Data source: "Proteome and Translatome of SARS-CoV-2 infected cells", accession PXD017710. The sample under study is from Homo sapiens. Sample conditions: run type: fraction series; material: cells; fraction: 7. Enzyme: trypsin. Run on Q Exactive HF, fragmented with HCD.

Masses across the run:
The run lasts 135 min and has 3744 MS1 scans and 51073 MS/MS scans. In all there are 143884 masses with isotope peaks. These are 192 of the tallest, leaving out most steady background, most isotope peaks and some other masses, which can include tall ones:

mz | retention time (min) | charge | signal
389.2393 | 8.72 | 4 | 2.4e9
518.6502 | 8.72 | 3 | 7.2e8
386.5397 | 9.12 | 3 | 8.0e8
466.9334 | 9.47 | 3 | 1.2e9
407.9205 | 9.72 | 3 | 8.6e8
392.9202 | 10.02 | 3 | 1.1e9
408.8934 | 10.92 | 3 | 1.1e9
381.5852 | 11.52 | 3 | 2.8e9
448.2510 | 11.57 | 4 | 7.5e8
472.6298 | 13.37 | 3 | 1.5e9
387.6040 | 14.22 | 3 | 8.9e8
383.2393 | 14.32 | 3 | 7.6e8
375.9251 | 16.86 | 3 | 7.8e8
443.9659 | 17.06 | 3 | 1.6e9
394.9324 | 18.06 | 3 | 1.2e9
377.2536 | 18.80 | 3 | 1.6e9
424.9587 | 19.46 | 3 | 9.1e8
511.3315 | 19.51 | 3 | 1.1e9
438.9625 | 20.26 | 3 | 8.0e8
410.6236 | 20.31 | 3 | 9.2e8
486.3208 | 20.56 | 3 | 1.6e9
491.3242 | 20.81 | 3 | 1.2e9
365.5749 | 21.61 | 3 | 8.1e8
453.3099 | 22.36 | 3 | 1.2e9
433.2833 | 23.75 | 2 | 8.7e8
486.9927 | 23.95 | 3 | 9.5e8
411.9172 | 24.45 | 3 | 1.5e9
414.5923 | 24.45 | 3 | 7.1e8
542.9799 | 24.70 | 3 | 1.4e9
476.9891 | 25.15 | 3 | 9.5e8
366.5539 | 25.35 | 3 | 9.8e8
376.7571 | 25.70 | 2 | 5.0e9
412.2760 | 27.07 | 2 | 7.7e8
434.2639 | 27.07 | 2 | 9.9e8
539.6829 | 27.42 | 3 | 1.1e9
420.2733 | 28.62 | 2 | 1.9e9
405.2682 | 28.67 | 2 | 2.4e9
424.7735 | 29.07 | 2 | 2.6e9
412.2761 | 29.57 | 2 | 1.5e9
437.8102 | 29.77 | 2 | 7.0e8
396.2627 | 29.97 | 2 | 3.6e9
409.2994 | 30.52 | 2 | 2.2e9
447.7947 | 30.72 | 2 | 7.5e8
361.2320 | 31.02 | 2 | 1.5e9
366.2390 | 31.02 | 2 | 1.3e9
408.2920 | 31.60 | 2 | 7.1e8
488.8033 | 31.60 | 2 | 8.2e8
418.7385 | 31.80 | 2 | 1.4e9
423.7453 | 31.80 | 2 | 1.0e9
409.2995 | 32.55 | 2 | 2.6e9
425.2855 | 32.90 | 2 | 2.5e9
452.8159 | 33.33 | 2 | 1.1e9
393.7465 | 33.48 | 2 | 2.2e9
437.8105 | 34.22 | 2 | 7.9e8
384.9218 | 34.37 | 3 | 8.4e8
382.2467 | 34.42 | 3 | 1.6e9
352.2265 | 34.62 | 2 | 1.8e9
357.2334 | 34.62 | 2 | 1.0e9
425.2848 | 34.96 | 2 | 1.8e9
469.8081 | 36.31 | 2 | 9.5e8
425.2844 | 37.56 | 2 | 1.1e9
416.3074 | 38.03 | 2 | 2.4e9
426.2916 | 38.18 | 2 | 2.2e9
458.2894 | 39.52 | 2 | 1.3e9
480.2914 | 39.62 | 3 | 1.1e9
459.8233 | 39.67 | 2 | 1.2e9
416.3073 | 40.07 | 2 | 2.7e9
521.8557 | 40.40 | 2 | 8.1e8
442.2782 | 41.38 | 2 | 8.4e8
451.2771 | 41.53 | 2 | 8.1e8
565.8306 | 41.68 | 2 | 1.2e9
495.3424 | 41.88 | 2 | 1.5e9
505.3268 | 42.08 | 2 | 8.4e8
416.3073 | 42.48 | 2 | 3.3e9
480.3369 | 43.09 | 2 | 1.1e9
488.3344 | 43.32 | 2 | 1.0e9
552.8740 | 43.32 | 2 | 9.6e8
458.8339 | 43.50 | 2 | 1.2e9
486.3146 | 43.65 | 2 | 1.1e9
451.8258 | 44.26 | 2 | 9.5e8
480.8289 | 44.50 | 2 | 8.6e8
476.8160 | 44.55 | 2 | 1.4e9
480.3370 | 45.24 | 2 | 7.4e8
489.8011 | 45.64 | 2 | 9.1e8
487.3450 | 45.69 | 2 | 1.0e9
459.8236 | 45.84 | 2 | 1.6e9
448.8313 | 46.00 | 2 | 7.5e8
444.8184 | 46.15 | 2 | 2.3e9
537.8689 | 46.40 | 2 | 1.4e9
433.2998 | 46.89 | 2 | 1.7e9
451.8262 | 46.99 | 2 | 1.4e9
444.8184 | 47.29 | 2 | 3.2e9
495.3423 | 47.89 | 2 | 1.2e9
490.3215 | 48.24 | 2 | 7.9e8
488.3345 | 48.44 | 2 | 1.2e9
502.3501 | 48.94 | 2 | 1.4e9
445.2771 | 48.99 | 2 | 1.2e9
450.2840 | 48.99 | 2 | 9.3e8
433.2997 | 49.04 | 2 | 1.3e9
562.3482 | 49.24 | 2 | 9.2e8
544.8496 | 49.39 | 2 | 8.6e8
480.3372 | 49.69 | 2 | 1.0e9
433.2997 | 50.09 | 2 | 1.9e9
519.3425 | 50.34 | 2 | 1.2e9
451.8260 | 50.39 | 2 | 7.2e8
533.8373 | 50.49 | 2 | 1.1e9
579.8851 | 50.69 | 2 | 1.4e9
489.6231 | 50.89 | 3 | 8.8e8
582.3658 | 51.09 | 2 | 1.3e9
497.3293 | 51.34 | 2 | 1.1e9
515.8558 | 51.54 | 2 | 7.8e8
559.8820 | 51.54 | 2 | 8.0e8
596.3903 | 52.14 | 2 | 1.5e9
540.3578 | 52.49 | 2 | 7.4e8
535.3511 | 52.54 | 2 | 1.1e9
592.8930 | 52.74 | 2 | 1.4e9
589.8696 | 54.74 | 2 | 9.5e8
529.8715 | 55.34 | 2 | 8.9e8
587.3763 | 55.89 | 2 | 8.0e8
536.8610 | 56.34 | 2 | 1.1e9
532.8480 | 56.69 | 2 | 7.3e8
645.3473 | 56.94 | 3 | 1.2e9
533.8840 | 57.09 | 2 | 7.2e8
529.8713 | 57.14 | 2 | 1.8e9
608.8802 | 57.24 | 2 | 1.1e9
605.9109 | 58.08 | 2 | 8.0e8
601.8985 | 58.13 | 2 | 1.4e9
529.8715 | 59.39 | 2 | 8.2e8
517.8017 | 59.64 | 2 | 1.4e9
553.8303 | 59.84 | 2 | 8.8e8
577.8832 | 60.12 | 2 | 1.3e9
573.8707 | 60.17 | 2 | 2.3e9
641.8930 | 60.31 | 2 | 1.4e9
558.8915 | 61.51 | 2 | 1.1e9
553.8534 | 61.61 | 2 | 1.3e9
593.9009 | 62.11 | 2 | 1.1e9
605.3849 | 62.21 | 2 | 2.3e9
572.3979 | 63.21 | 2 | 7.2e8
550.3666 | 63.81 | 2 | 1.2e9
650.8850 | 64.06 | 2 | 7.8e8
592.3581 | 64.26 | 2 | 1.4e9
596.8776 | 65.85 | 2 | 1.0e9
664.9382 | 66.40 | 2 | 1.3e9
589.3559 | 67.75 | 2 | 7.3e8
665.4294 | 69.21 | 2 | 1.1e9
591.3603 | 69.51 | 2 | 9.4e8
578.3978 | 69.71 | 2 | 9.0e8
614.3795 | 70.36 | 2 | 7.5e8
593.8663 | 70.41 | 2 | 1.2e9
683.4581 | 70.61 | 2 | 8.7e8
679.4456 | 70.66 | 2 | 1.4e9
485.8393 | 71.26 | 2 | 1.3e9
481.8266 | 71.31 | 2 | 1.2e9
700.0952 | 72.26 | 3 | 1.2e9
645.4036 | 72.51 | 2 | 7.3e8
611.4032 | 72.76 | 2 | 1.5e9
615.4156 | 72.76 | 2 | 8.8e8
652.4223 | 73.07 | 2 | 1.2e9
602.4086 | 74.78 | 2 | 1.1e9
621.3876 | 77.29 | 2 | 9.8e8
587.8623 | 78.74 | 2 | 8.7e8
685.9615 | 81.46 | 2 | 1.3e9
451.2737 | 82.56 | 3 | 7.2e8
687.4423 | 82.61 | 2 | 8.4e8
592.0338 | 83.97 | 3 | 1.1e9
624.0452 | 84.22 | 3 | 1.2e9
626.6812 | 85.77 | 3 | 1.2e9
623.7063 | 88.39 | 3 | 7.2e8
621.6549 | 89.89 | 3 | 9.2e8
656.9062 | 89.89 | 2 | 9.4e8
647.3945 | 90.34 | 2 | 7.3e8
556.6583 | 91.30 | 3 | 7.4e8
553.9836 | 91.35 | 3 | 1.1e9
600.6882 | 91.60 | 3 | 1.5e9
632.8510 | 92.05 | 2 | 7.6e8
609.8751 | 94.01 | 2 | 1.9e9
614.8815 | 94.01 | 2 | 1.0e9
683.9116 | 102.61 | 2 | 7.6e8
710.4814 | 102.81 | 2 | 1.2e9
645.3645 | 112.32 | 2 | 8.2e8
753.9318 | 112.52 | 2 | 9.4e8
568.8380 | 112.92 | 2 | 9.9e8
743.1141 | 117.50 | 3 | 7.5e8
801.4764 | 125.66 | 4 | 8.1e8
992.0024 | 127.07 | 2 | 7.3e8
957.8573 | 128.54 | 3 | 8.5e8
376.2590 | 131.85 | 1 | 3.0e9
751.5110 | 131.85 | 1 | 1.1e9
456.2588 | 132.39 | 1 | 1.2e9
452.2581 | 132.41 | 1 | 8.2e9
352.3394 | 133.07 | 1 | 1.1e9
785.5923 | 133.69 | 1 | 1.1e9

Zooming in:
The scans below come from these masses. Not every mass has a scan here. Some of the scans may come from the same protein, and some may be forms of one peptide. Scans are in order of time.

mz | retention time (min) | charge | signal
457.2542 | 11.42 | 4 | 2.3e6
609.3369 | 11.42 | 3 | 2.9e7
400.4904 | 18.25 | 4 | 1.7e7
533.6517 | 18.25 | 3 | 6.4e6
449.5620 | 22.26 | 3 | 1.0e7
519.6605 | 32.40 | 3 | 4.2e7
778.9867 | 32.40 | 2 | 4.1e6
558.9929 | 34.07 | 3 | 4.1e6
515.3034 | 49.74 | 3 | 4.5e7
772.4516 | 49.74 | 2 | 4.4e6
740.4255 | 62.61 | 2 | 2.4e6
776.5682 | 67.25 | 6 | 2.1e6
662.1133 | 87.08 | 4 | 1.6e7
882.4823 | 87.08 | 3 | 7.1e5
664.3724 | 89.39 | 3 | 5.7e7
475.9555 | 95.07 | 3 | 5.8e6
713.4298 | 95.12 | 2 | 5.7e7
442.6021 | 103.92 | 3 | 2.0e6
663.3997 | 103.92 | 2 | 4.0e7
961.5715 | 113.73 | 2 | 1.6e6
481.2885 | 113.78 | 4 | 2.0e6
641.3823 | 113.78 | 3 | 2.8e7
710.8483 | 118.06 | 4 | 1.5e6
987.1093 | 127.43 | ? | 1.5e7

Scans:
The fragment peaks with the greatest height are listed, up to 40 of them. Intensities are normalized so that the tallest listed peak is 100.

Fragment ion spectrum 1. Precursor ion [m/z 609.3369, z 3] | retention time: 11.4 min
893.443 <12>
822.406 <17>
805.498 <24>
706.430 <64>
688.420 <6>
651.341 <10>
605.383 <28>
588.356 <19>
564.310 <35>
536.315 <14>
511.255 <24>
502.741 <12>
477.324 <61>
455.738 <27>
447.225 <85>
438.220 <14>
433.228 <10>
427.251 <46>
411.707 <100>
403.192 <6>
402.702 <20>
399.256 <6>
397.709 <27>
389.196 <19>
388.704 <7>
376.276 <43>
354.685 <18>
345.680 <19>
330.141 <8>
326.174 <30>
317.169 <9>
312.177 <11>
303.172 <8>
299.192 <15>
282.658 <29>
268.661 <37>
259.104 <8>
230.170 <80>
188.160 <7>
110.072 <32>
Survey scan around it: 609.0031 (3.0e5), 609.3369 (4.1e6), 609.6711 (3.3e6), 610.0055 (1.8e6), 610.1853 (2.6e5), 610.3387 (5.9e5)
Annotation: 110.072 immonium H | 230.170 tag ion | 259.104 internal SGN | 282.658 b3(2+) | 299.192 b1 | 317.169 b4-H2O(2+) | 326.174 b4(2+) | 330.141 internal SGNA | 345.680 b5-H2O(2+) | 354.685 b5(2+) | 376.276 y1 | 399.256 a2 | 402.702 b6-H2O(2+) | 403.192 b6-NH3(2+) | 411.707 b6(2+) | 427.251 b2 | 438.220 b7-H2O(2+) | 447.225 b7(2+) | 477.324 y2 | 502.741 b8-NH3(2+) | 511.255 b8(2+) | 536.315 a3 | 564.310 b3 | 588.356 y3-NH3 | 605.383 y3 | 651.341 b4 | 688.420 y4-H2O | 706.430 y4 | 805.498 y5 | 822.406 b6 | 893.443 b7
Sequence: (tmt)-S(-h2o)QHSGNAQVTQTK(tmt) (good)
Protein: ATP-dependent RNA helicase DDX1 (DDX1, Q92499)

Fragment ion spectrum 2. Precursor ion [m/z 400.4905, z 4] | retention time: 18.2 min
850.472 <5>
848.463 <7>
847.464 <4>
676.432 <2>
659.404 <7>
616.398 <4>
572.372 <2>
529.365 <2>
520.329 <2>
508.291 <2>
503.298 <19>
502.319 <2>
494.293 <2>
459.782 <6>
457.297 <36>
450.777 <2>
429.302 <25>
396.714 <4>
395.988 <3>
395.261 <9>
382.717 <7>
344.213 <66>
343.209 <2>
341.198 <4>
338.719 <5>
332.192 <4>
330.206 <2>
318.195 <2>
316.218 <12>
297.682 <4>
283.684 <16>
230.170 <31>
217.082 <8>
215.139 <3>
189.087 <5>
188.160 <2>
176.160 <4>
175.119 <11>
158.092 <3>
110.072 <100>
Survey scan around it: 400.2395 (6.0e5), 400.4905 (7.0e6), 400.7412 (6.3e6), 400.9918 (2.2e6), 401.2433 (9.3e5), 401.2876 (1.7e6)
Annotation: 110.072 immonium H | 158.092 y1-NH3 | 175.119 y1 | 189.087 internal SE-CO | 217.082 internal SE | 230.170 tag ion | 297.682 b3(2+) | 316.218 a1 | 330.206 y4-NH3(2+) | 332.192 b4-H2O(2+) | 338.719 y4(2+) | 341.198 b4(2+) | 344.213 b1 | 395.261 y5(2+) | 395.988 parent-H2O(4+) | 396.714 b5-H2O(2+) | 429.302 a2 | 450.777 y6-H2O(2+) | 457.297 b2 | 459.782 y6(2+) | 494.293 y7-H2O(2+) | 502.319 internal SGK(tmt) | 503.298 y7(2+) | 572.372 y3-NH3 | 659.404 y4-NH3 | 676.432 y4
Sequence: (tmt)-NLHSEISGK(tmt)R (firm)
Protein: Desmoplakin (DSP, P15924)

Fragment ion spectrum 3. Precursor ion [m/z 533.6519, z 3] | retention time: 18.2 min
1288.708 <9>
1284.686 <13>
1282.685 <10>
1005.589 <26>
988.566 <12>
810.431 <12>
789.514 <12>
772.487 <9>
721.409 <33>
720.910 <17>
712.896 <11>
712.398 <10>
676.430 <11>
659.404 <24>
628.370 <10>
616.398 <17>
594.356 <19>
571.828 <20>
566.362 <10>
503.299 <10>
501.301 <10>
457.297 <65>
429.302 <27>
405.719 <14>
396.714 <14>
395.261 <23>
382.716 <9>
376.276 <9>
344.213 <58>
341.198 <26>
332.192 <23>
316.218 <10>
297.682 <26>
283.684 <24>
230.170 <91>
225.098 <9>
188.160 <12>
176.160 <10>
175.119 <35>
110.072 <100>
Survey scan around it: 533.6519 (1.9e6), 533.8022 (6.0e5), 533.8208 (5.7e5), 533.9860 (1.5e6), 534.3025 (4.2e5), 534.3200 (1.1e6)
The same neutral mass as scan 2, at another charge and at about the same time. The peaks in common include that scan's b1, b2, b3(2+), b4(2+), y1, y4, y5(2+) and y7(2+).
Annotation: 110.072 immonium H | 175.119 y1 | 225.098 internal HS | 230.170 tag ion | 297.682 b3(2+) | 316.218 a1 | 332.192 b4-H2O(2+) | 341.198 b4(2+) | 344.213 b1 | 395.261 y5(2+) | 396.714 b5-H2O(2+) | 405.719 b5(2+) | 429.302 a2 | 457.297 b2 | 503.299 y7(2+) | 566.362 a3 | 571.828 y8(2+) | 594.356 b3 | 628.370 y9(2+) | 659.404 y4-NH3 | 676.430 y4 | 772.487 y5-NH3 | 789.514 y5 | 810.431 b5 | 988.566 y7-NH3 | 1005.589 y7
Sequence: (tmt)-NLHSEISGK(tmt)R (firm)
Protein: Desmoplakin (DSP, P15924)

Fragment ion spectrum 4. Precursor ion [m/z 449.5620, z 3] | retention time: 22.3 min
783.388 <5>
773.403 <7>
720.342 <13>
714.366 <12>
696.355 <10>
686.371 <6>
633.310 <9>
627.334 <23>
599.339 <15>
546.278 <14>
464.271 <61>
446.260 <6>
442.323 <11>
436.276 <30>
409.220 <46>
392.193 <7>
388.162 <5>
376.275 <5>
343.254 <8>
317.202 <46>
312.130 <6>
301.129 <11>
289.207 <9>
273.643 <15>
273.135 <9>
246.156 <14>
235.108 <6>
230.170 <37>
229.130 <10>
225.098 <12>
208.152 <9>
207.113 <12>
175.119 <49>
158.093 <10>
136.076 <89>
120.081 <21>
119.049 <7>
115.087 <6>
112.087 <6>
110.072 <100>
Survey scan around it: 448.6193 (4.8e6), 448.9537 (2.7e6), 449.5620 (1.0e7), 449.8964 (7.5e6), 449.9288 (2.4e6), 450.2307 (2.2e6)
Annotation: 110.072 immonium H | 112.087 immonium R-NH3 | 120.081 immonium F | 136.076 immonium Y | 158.093 y1-NH3 | 175.119 y1 | 207.113 internal YA-CO | 225.098 internal SH | 229.130 y2-NH3 | 230.170 tag ion | 235.108 internal YA | 246.156 y2 | 273.135 internal HY-CO | 273.643 y4(2+) | 289.207 a1 | 301.129 internal HY | 312.130 internal SSH | 317.202 b1 | 388.162 internal SHY | 392.193 y3-NH3 | 409.220 y3 | 436.276 a2 | 446.260 b2-H2O | 464.271 b2 | 546.278 y4 | 599.339 a3 | 627.334 b3 | 633.310 y5 | 686.371 a4 | 696.355 b4-H2O | 714.366 b4 | 720.342 y6 | 783.388 b5-H2O
Sequence: (tmt)-SFYSSHYAR (firm)
Protein: Periphilin-1 (PPHLN1, Q8NEY8)

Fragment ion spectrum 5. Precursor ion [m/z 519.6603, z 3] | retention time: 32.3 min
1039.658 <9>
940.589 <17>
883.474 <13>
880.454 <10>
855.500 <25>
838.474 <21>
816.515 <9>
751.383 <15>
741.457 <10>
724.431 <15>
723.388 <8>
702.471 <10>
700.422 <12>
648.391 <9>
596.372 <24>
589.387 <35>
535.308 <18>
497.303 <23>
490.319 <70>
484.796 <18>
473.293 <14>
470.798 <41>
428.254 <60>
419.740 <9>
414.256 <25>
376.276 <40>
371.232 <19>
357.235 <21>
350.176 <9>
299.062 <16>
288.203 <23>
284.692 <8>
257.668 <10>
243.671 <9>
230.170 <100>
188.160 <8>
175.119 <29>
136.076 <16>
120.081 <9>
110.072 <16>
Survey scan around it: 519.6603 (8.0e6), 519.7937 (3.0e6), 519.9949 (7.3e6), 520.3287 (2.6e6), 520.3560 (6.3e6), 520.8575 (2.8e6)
Annotation: 230.170 tag ion | 257.668 b2(2+) | 371.232 b4(2+) | 376.276 y1 | 419.740 b5-NH3(2+) | 428.254 b5(2+) | 473.293 y2-NH3 | 484.796 b6(2+) | 490.319 y2 | 497.303 b2-NH3 | 589.387 y3 | 596.372 b3-NH3 | 702.471 y4 | 724.431 b4-NH3 | 741.457 b4 | 816.515 y5 | 838.474 b5-NH3 | 855.500 b5
Sequence: (tmt)-RQVQNLVNK(tmt) (firm)
Protein: Desmoplakin (DSP, P15924)

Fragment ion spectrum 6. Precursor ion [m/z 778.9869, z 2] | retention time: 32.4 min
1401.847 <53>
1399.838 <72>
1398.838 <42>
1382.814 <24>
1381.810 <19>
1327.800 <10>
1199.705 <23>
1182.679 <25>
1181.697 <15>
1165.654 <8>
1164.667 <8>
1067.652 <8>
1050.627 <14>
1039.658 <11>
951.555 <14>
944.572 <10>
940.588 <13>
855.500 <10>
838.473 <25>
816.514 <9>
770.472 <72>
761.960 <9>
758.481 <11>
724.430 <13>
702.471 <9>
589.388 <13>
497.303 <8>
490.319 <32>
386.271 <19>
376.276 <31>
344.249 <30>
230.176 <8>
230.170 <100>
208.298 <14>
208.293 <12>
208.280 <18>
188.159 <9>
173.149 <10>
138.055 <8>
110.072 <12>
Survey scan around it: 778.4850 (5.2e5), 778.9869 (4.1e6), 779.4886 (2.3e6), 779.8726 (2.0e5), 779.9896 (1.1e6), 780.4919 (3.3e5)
The same neutral mass as scan 5, in a different charge state and at about the same time. Recurring here: that scan's b5, y1, y2, y3, y4 and y5.
Annotation: 230.170 tag ion | 376.276 y1 | 386.271 b1 | 490.319 y2 | 497.303 b2-NH3 | 589.388 y3 | 702.471 y4 | 724.430 b4-NH3 | 770.472 parent-NH3(2+) | 816.514 y5 | 838.473 b5-NH3 | 855.500 b5 | 944.572 y6 | 951.555 b6-NH3 | 1039.658 a7 | 1050.627 b7-NH3 | 1067.652 b7 | 1164.667 b8-NH3 | 1181.697 b8
Sequence: (tmt)-RQVQNLVNK(tmt) (firm)
Protein: Desmoplakin (DSP, P15924)

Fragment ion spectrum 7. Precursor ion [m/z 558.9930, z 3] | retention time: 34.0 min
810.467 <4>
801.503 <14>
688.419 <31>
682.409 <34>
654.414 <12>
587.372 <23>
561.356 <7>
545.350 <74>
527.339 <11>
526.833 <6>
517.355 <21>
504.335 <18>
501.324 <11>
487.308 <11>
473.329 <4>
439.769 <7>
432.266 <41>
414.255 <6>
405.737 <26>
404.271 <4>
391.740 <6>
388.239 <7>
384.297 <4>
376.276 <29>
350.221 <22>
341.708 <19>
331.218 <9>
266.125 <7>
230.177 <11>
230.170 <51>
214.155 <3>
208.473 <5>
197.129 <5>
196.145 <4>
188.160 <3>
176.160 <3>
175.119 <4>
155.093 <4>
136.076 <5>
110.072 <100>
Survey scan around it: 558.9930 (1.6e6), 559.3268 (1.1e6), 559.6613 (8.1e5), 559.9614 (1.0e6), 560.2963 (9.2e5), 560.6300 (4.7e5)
Annotation: 110.072 immonium H | 230.170 tag ion | 266.125 internal HQ | 331.218 b1 | 341.708 b4(2+) | 376.276 y1 | 404.271 a2 | 405.737 b5(2+) | 414.255 b2-H2O | 432.266 b2 | 487.308 y2-NH3 | 504.335 y2 | 517.355 a3 | 527.339 b3-H2O | 545.350 b3 | 587.372 y3-CH4SO | 654.414 a4 | 682.409 b4 | 688.419 y4-CH4SO | 801.503 y5-CH4SO | 810.467 b5
Sequence: (tmt)-TTIHQLTM(ox)QK(tmt) (firm)
Protein: Desmoplakin (DSP, P15924)

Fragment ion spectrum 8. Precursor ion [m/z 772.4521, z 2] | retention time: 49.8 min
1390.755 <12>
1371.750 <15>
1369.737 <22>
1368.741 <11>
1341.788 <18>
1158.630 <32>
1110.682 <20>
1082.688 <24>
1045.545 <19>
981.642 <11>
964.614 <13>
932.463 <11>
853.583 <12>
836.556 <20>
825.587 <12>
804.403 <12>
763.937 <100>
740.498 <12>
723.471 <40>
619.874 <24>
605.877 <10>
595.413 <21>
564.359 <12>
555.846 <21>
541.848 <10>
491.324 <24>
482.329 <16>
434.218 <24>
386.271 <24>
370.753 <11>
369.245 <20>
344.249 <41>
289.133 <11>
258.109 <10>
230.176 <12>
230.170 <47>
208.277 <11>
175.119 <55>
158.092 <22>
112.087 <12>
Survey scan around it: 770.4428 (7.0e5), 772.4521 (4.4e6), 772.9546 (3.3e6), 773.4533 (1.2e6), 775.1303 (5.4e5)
Annotation: 112.087 immonium R-NH3 | 158.092 y1-NH3 | 175.119 y1 | 230.170 tag ion | 258.109 internal QE | 289.133 y2-NH3 | 386.271 b1 | 434.218 y3 | 482.329 b2-NH3 | 491.324 b6(2+) | 555.846 b7(2+) | 595.413 b3-NH3 | 619.874 b8(2+) | 723.471 b4-NH3 | 740.498 b4 | 763.937 parent-NH3(2+) | 804.403 y6 | 825.587 a5 | 836.556 b5-NH3 | 853.583 b5 | 932.463 y7 | 964.614 b6-NH3 | 981.642 b6 | 1045.545 y8 | 1082.688 a7 | 1110.682 b7 | 1158.630 y9
Sequence: (tmt)-RLLQLQEQMR (firm)
Protein: Desmoplakin (DSP, P15924)

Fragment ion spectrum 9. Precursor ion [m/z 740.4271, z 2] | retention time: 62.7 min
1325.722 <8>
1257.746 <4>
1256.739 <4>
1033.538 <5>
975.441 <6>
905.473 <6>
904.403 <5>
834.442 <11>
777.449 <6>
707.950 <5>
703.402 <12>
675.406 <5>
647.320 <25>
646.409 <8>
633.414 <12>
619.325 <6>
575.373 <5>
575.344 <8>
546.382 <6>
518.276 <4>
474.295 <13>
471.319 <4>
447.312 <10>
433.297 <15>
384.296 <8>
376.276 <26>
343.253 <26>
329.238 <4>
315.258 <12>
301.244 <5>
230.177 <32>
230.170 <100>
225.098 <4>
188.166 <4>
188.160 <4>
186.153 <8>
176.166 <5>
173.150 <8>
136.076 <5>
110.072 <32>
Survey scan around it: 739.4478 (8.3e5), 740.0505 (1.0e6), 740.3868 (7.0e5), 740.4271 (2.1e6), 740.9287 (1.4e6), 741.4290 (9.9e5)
Annotation: 230.170 tag ion | 315.258 a1 | 343.253 b1 | 376.276 y1 | 447.312 y2 | 474.295 b2 | 575.344 b3 | 575.373 y3 | 646.409 y4 | 675.406 a4 | 703.402 b4 | 777.449 y5 | 834.442 b5 | 905.473 b6 | 1033.538 b7
Sequence: (tmt)-LMTQMAQAK(tmt) (firm)
Protein: Tripartite motif-containing protein 44 (TRIM44, Q96DX7)

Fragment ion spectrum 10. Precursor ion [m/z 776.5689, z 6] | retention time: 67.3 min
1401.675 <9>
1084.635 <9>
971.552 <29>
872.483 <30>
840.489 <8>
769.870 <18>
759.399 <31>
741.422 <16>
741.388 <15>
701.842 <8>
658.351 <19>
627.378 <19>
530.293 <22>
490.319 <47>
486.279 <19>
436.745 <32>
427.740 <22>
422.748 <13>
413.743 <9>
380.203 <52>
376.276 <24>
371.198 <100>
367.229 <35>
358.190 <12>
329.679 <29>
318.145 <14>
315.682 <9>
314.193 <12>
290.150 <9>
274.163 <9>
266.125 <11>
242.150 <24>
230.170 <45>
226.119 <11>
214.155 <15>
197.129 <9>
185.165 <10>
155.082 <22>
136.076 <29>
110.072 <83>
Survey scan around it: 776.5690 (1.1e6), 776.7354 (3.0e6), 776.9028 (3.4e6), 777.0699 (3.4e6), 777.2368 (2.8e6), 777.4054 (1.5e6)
Annotation: 110.072 immonium H | 136.076 immonium Y | 155.082 internal PG | 214.155 internal IQ-CO | 226.119 internal PQ | 230.170 tag ion | 242.150 internal IQ | 266.125 internal QH | 314.193 y3(2+) | 318.145 internal PGY | 329.679 b3(2+) | 367.229 b1 | 371.198 b4-H2O(2+) | 376.276 y1 | 380.203 b4(2+) | 427.740 b5-H2O(2+) | 436.745 b5(2+) | 486.279 b6(2+) | 490.319 y2 | 530.293 b2 | 627.378 y3 | 658.351 b3 | 741.388 b4-H2O | 741.422 y4 | 759.399 b4 | 769.870 y11(2+) | 840.489 y5 | 872.483 b5 | 971.552 b6 | 1084.635 b7 | 1401.675 y10
Sequence: (tmt)-HYQTLVIQLPGYPQHQTVTTTEITHHGTC(cam)QDVNHNK(tmt) (good)
Protein: Desmoplakin (DSP, P15924)

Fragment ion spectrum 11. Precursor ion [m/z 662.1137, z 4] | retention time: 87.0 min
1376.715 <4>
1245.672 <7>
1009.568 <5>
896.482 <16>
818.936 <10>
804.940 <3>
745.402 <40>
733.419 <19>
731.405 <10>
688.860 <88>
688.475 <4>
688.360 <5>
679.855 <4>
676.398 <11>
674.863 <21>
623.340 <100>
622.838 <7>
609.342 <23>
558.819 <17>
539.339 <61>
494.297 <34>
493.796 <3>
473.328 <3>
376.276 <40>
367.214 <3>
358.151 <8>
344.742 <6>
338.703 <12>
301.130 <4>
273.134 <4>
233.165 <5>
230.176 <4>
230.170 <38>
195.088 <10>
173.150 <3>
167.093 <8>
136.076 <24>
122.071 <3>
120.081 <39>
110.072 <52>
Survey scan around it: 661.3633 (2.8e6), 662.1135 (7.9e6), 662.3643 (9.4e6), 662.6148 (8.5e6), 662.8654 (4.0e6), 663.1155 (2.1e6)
Annotation: 110.072 immonium H | 120.081 immonium F | 136.076 immonium Y | 167.093 internal GH-CO | 195.088 internal GH | 230.170 tag ion | 273.134 internal HY-CO | 301.130 internal HY | 338.703 y3(2+) | 344.742 b2(2+) | 358.151 internal YGH | 367.214 y4(2+) | 376.276 y1 | 494.297 b5(2+) | 539.339 y2 | 558.819 b6(2+) | 623.340 b7(2+) | 676.398 y3 | 679.855 b8-H2O(2+) | 688.475 b2 | 688.860 b8(2+) | 733.419 y4 | 745.402 b9(2+) | 818.936 b10(2+) | 896.482 y5 | 1009.568 y6 | 1245.672 b7 | 1376.715 b8
Sequence: (tmt)-TK(tmt)PSDEEMLFIYGHYK(tmt) (firm)
Protein: Acyl-CoA-binding protein (DBI, P07108)

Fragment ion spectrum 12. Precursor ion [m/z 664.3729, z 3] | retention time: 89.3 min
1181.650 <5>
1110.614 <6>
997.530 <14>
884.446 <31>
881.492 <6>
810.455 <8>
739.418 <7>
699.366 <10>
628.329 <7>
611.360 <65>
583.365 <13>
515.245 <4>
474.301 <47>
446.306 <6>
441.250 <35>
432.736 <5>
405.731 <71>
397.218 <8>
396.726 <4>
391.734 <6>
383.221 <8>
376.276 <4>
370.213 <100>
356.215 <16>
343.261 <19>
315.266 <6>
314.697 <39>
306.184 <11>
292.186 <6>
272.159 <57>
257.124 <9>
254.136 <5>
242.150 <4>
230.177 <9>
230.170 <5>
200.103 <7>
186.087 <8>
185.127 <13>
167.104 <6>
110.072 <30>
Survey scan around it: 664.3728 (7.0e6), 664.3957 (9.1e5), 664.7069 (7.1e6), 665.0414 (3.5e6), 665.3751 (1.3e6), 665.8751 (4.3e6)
Annotation: none made
Sequence: unassigned

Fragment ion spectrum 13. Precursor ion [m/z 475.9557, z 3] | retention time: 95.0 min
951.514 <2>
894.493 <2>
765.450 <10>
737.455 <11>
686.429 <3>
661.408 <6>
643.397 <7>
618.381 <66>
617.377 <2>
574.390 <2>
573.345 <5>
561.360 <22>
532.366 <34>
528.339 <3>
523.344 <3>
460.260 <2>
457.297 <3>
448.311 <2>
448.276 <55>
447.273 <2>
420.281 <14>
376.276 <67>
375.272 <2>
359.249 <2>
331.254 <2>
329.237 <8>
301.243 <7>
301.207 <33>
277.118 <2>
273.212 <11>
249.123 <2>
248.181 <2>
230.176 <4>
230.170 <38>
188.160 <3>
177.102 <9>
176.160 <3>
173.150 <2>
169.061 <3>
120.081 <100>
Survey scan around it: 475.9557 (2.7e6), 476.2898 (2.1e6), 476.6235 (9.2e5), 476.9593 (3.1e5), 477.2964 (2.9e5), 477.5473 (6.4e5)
Annotation: 120.081 immonium F | 230.170 tag ion | 249.123 internal FE-CO | 273.212 a1 | 277.118 internal FE | 301.207 b1 | 359.249 y1-NH3 | 376.276 y1 | 420.281 a2 | 448.276 b2 | 532.366 y3 | 561.360 b3 | 618.381 b4 | 643.397 y4-H2O | 661.408 y4 | 737.455 a5 | 765.450 b5 | 894.493 b6 | 951.514 b7
Sequence: (tmt)-AFIGFEGVK(tmt) (firm)
Protein: Desmoplakin (DSP, P15924)

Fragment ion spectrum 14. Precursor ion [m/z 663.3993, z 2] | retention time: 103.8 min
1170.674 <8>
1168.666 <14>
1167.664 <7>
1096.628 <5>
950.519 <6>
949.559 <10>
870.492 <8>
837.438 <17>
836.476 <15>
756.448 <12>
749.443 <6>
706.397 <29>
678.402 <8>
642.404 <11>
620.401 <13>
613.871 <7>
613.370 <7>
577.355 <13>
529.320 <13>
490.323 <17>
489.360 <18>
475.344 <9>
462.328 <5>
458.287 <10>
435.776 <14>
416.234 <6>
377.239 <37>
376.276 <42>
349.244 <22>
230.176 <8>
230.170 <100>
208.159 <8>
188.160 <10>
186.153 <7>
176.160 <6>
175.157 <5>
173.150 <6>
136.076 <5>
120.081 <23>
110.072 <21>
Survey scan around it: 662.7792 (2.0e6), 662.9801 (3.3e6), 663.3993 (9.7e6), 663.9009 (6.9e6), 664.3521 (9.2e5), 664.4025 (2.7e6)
Annotation: 120.081 immonium F | 230.170 tag ion | 349.244 a1 | 376.276 y1 | 377.239 b1 | 462.328 a2 | 489.360 y2 | 490.323 b2 | 577.355 b3 | 620.401 y3 | 678.402 a4 | 706.397 b4 | 749.443 y4 | 836.476 y5 | 837.438 b5 | 949.559 y6 | 950.519 b6
Sequence: (tmt)-FLSEMLK(tmt) (firm)
Protein: Desmoplakin (DSP, P15924)

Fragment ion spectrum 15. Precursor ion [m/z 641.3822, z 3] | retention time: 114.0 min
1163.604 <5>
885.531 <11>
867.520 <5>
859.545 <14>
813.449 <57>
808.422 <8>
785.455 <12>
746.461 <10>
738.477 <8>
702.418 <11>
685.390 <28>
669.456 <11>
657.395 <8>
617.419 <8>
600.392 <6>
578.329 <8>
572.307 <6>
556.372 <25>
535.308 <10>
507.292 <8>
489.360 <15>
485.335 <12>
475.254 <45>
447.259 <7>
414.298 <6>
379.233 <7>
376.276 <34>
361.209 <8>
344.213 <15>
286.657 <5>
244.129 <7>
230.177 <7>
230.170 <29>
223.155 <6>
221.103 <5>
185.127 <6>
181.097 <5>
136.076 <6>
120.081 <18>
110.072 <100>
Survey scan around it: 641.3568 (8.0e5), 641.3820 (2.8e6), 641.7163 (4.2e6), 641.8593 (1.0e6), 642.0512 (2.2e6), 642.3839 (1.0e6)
Annotation: 110.072 immonium H | 230.170 tag ion | 344.213 b1 | 376.276 y1 | 447.259 a2 | 475.254 b2 | 489.360 y2 | 572.307 b3 | 600.392 y3-NH3 | 617.419 y3 | 657.395 a4 | 685.390 b4 | 746.461 y4 | 785.455 a5 | 813.449 b5 | 859.545 y5
Sequence: (tmt)-NMPLQHLLEQIK(tmt) (firm)
Protein: Desmoplakin (DSP, P15924)

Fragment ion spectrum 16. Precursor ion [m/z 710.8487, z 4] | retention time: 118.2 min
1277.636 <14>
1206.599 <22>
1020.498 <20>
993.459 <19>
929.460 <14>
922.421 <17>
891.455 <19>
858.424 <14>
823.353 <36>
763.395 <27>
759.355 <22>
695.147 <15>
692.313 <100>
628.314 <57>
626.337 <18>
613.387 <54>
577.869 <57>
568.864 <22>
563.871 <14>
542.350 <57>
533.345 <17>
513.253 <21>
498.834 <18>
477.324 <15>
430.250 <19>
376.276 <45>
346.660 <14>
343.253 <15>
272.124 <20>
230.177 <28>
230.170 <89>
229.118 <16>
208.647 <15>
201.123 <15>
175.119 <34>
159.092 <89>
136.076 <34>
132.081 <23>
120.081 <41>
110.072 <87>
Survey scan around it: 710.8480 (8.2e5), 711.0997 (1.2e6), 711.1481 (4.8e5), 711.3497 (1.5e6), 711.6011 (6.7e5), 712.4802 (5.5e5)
Annotation: 110.072 immonium H | 159.092 immonium W | 175.119 y1 | 201.123 internal DL-CO | 229.118 internal DL | 230.170 tag ion | 272.124 internal GVD | 430.250 b2 | 513.253 y4 | 626.337 y5 | 628.314 b4-CH4SO | 692.313 b4 | 759.355 b5-CH4SO | 763.395 y6 | 823.353 b5 | 858.424 b6-CH4SO | 891.455 y7 | 922.421 b6 | 929.460 b7-CH4SO | 993.459 b7 | 1020.498 y8 | 1206.599 y10 | 1277.636 y11
Sequence: (tmt)-AEM(ox)DMVAWGVDLASVEQHINSHR (firm)
Protein: Desmoplakin (DSP, P15924)

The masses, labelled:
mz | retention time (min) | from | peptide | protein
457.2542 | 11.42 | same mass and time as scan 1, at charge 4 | (tmt)-S(-h2o)QHSGNAQVTQTK(tmt) | DDX1
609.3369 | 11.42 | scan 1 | (tmt)-S(-h2o)QHSGNAQVTQTK(tmt) | DDX1
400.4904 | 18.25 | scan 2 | (tmt)-NLHSEISGK(tmt)R | DSP
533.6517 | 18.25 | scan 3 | (tmt)-NLHSEISGK(tmt)R | DSP
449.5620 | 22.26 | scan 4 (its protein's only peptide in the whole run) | (tmt)-SFYSSHYAR | PPHLN1 (rests on one peptide)
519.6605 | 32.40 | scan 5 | (tmt)-RQVQNLVNK(tmt) | DSP
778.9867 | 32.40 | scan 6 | (tmt)-RQVQNLVNK(tmt) | DSP
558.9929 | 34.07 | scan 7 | (tmt)-TTIHQLTM(ox)QK(tmt) | DSP
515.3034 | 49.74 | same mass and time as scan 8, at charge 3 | (tmt)-RLLQLQEQMR | DSP
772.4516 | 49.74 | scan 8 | (tmt)-RLLQLQEQMR | DSP
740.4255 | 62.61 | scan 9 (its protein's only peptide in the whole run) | (tmt)-LMTQMAQAK(tmt) | TRIM44 (rests on one peptide)
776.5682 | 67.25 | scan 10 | (tmt)-HYQTLVIQLPGYPQHQTVTTTEITHHGTC(cam)QDVNHNK(tmt) | DSP
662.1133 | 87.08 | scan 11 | (tmt)-TK(tmt)PSDEEMLFIYGHYK(tmt) | DBI
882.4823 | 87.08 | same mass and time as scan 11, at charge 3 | (tmt)-TK(tmt)PSDEEMLFIYGHYK(tmt) | DBI
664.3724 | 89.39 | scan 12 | unlabelled | -
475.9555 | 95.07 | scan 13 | (tmt)-AFIGFEGVK(tmt) | DSP
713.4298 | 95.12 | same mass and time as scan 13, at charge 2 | (tmt)-AFIGFEGVK(tmt) | DSP
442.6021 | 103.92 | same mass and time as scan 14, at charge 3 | (tmt)-FLSEMLK(tmt) | DSP
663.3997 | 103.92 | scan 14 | (tmt)-FLSEMLK(tmt) | DSP
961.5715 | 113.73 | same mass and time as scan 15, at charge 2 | (tmt)-NMPLQHLLEQIK(tmt) | DSP
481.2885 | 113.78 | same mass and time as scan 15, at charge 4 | (tmt)-NMPLQHLLEQIK(tmt) | DSP
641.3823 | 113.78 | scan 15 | (tmt)-NMPLQHLLEQIK(tmt) | DSP
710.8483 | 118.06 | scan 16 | (tmt)-AEM(ox)DMVAWGVDLASVEQHINSHR | DSP
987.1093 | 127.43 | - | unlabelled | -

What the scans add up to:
- Scans 2, 3, 5, 6, 7, 8, 10, 13, 14, 15 and 16: 9 peptides of Desmoplakin (DSP, P15924). These scans cover residues 141-150, 200-222, 408-419, 433-441, 618-653, 932-941, 1016-1022, 1375-1384 and 2694-2702 of its 2871 residues.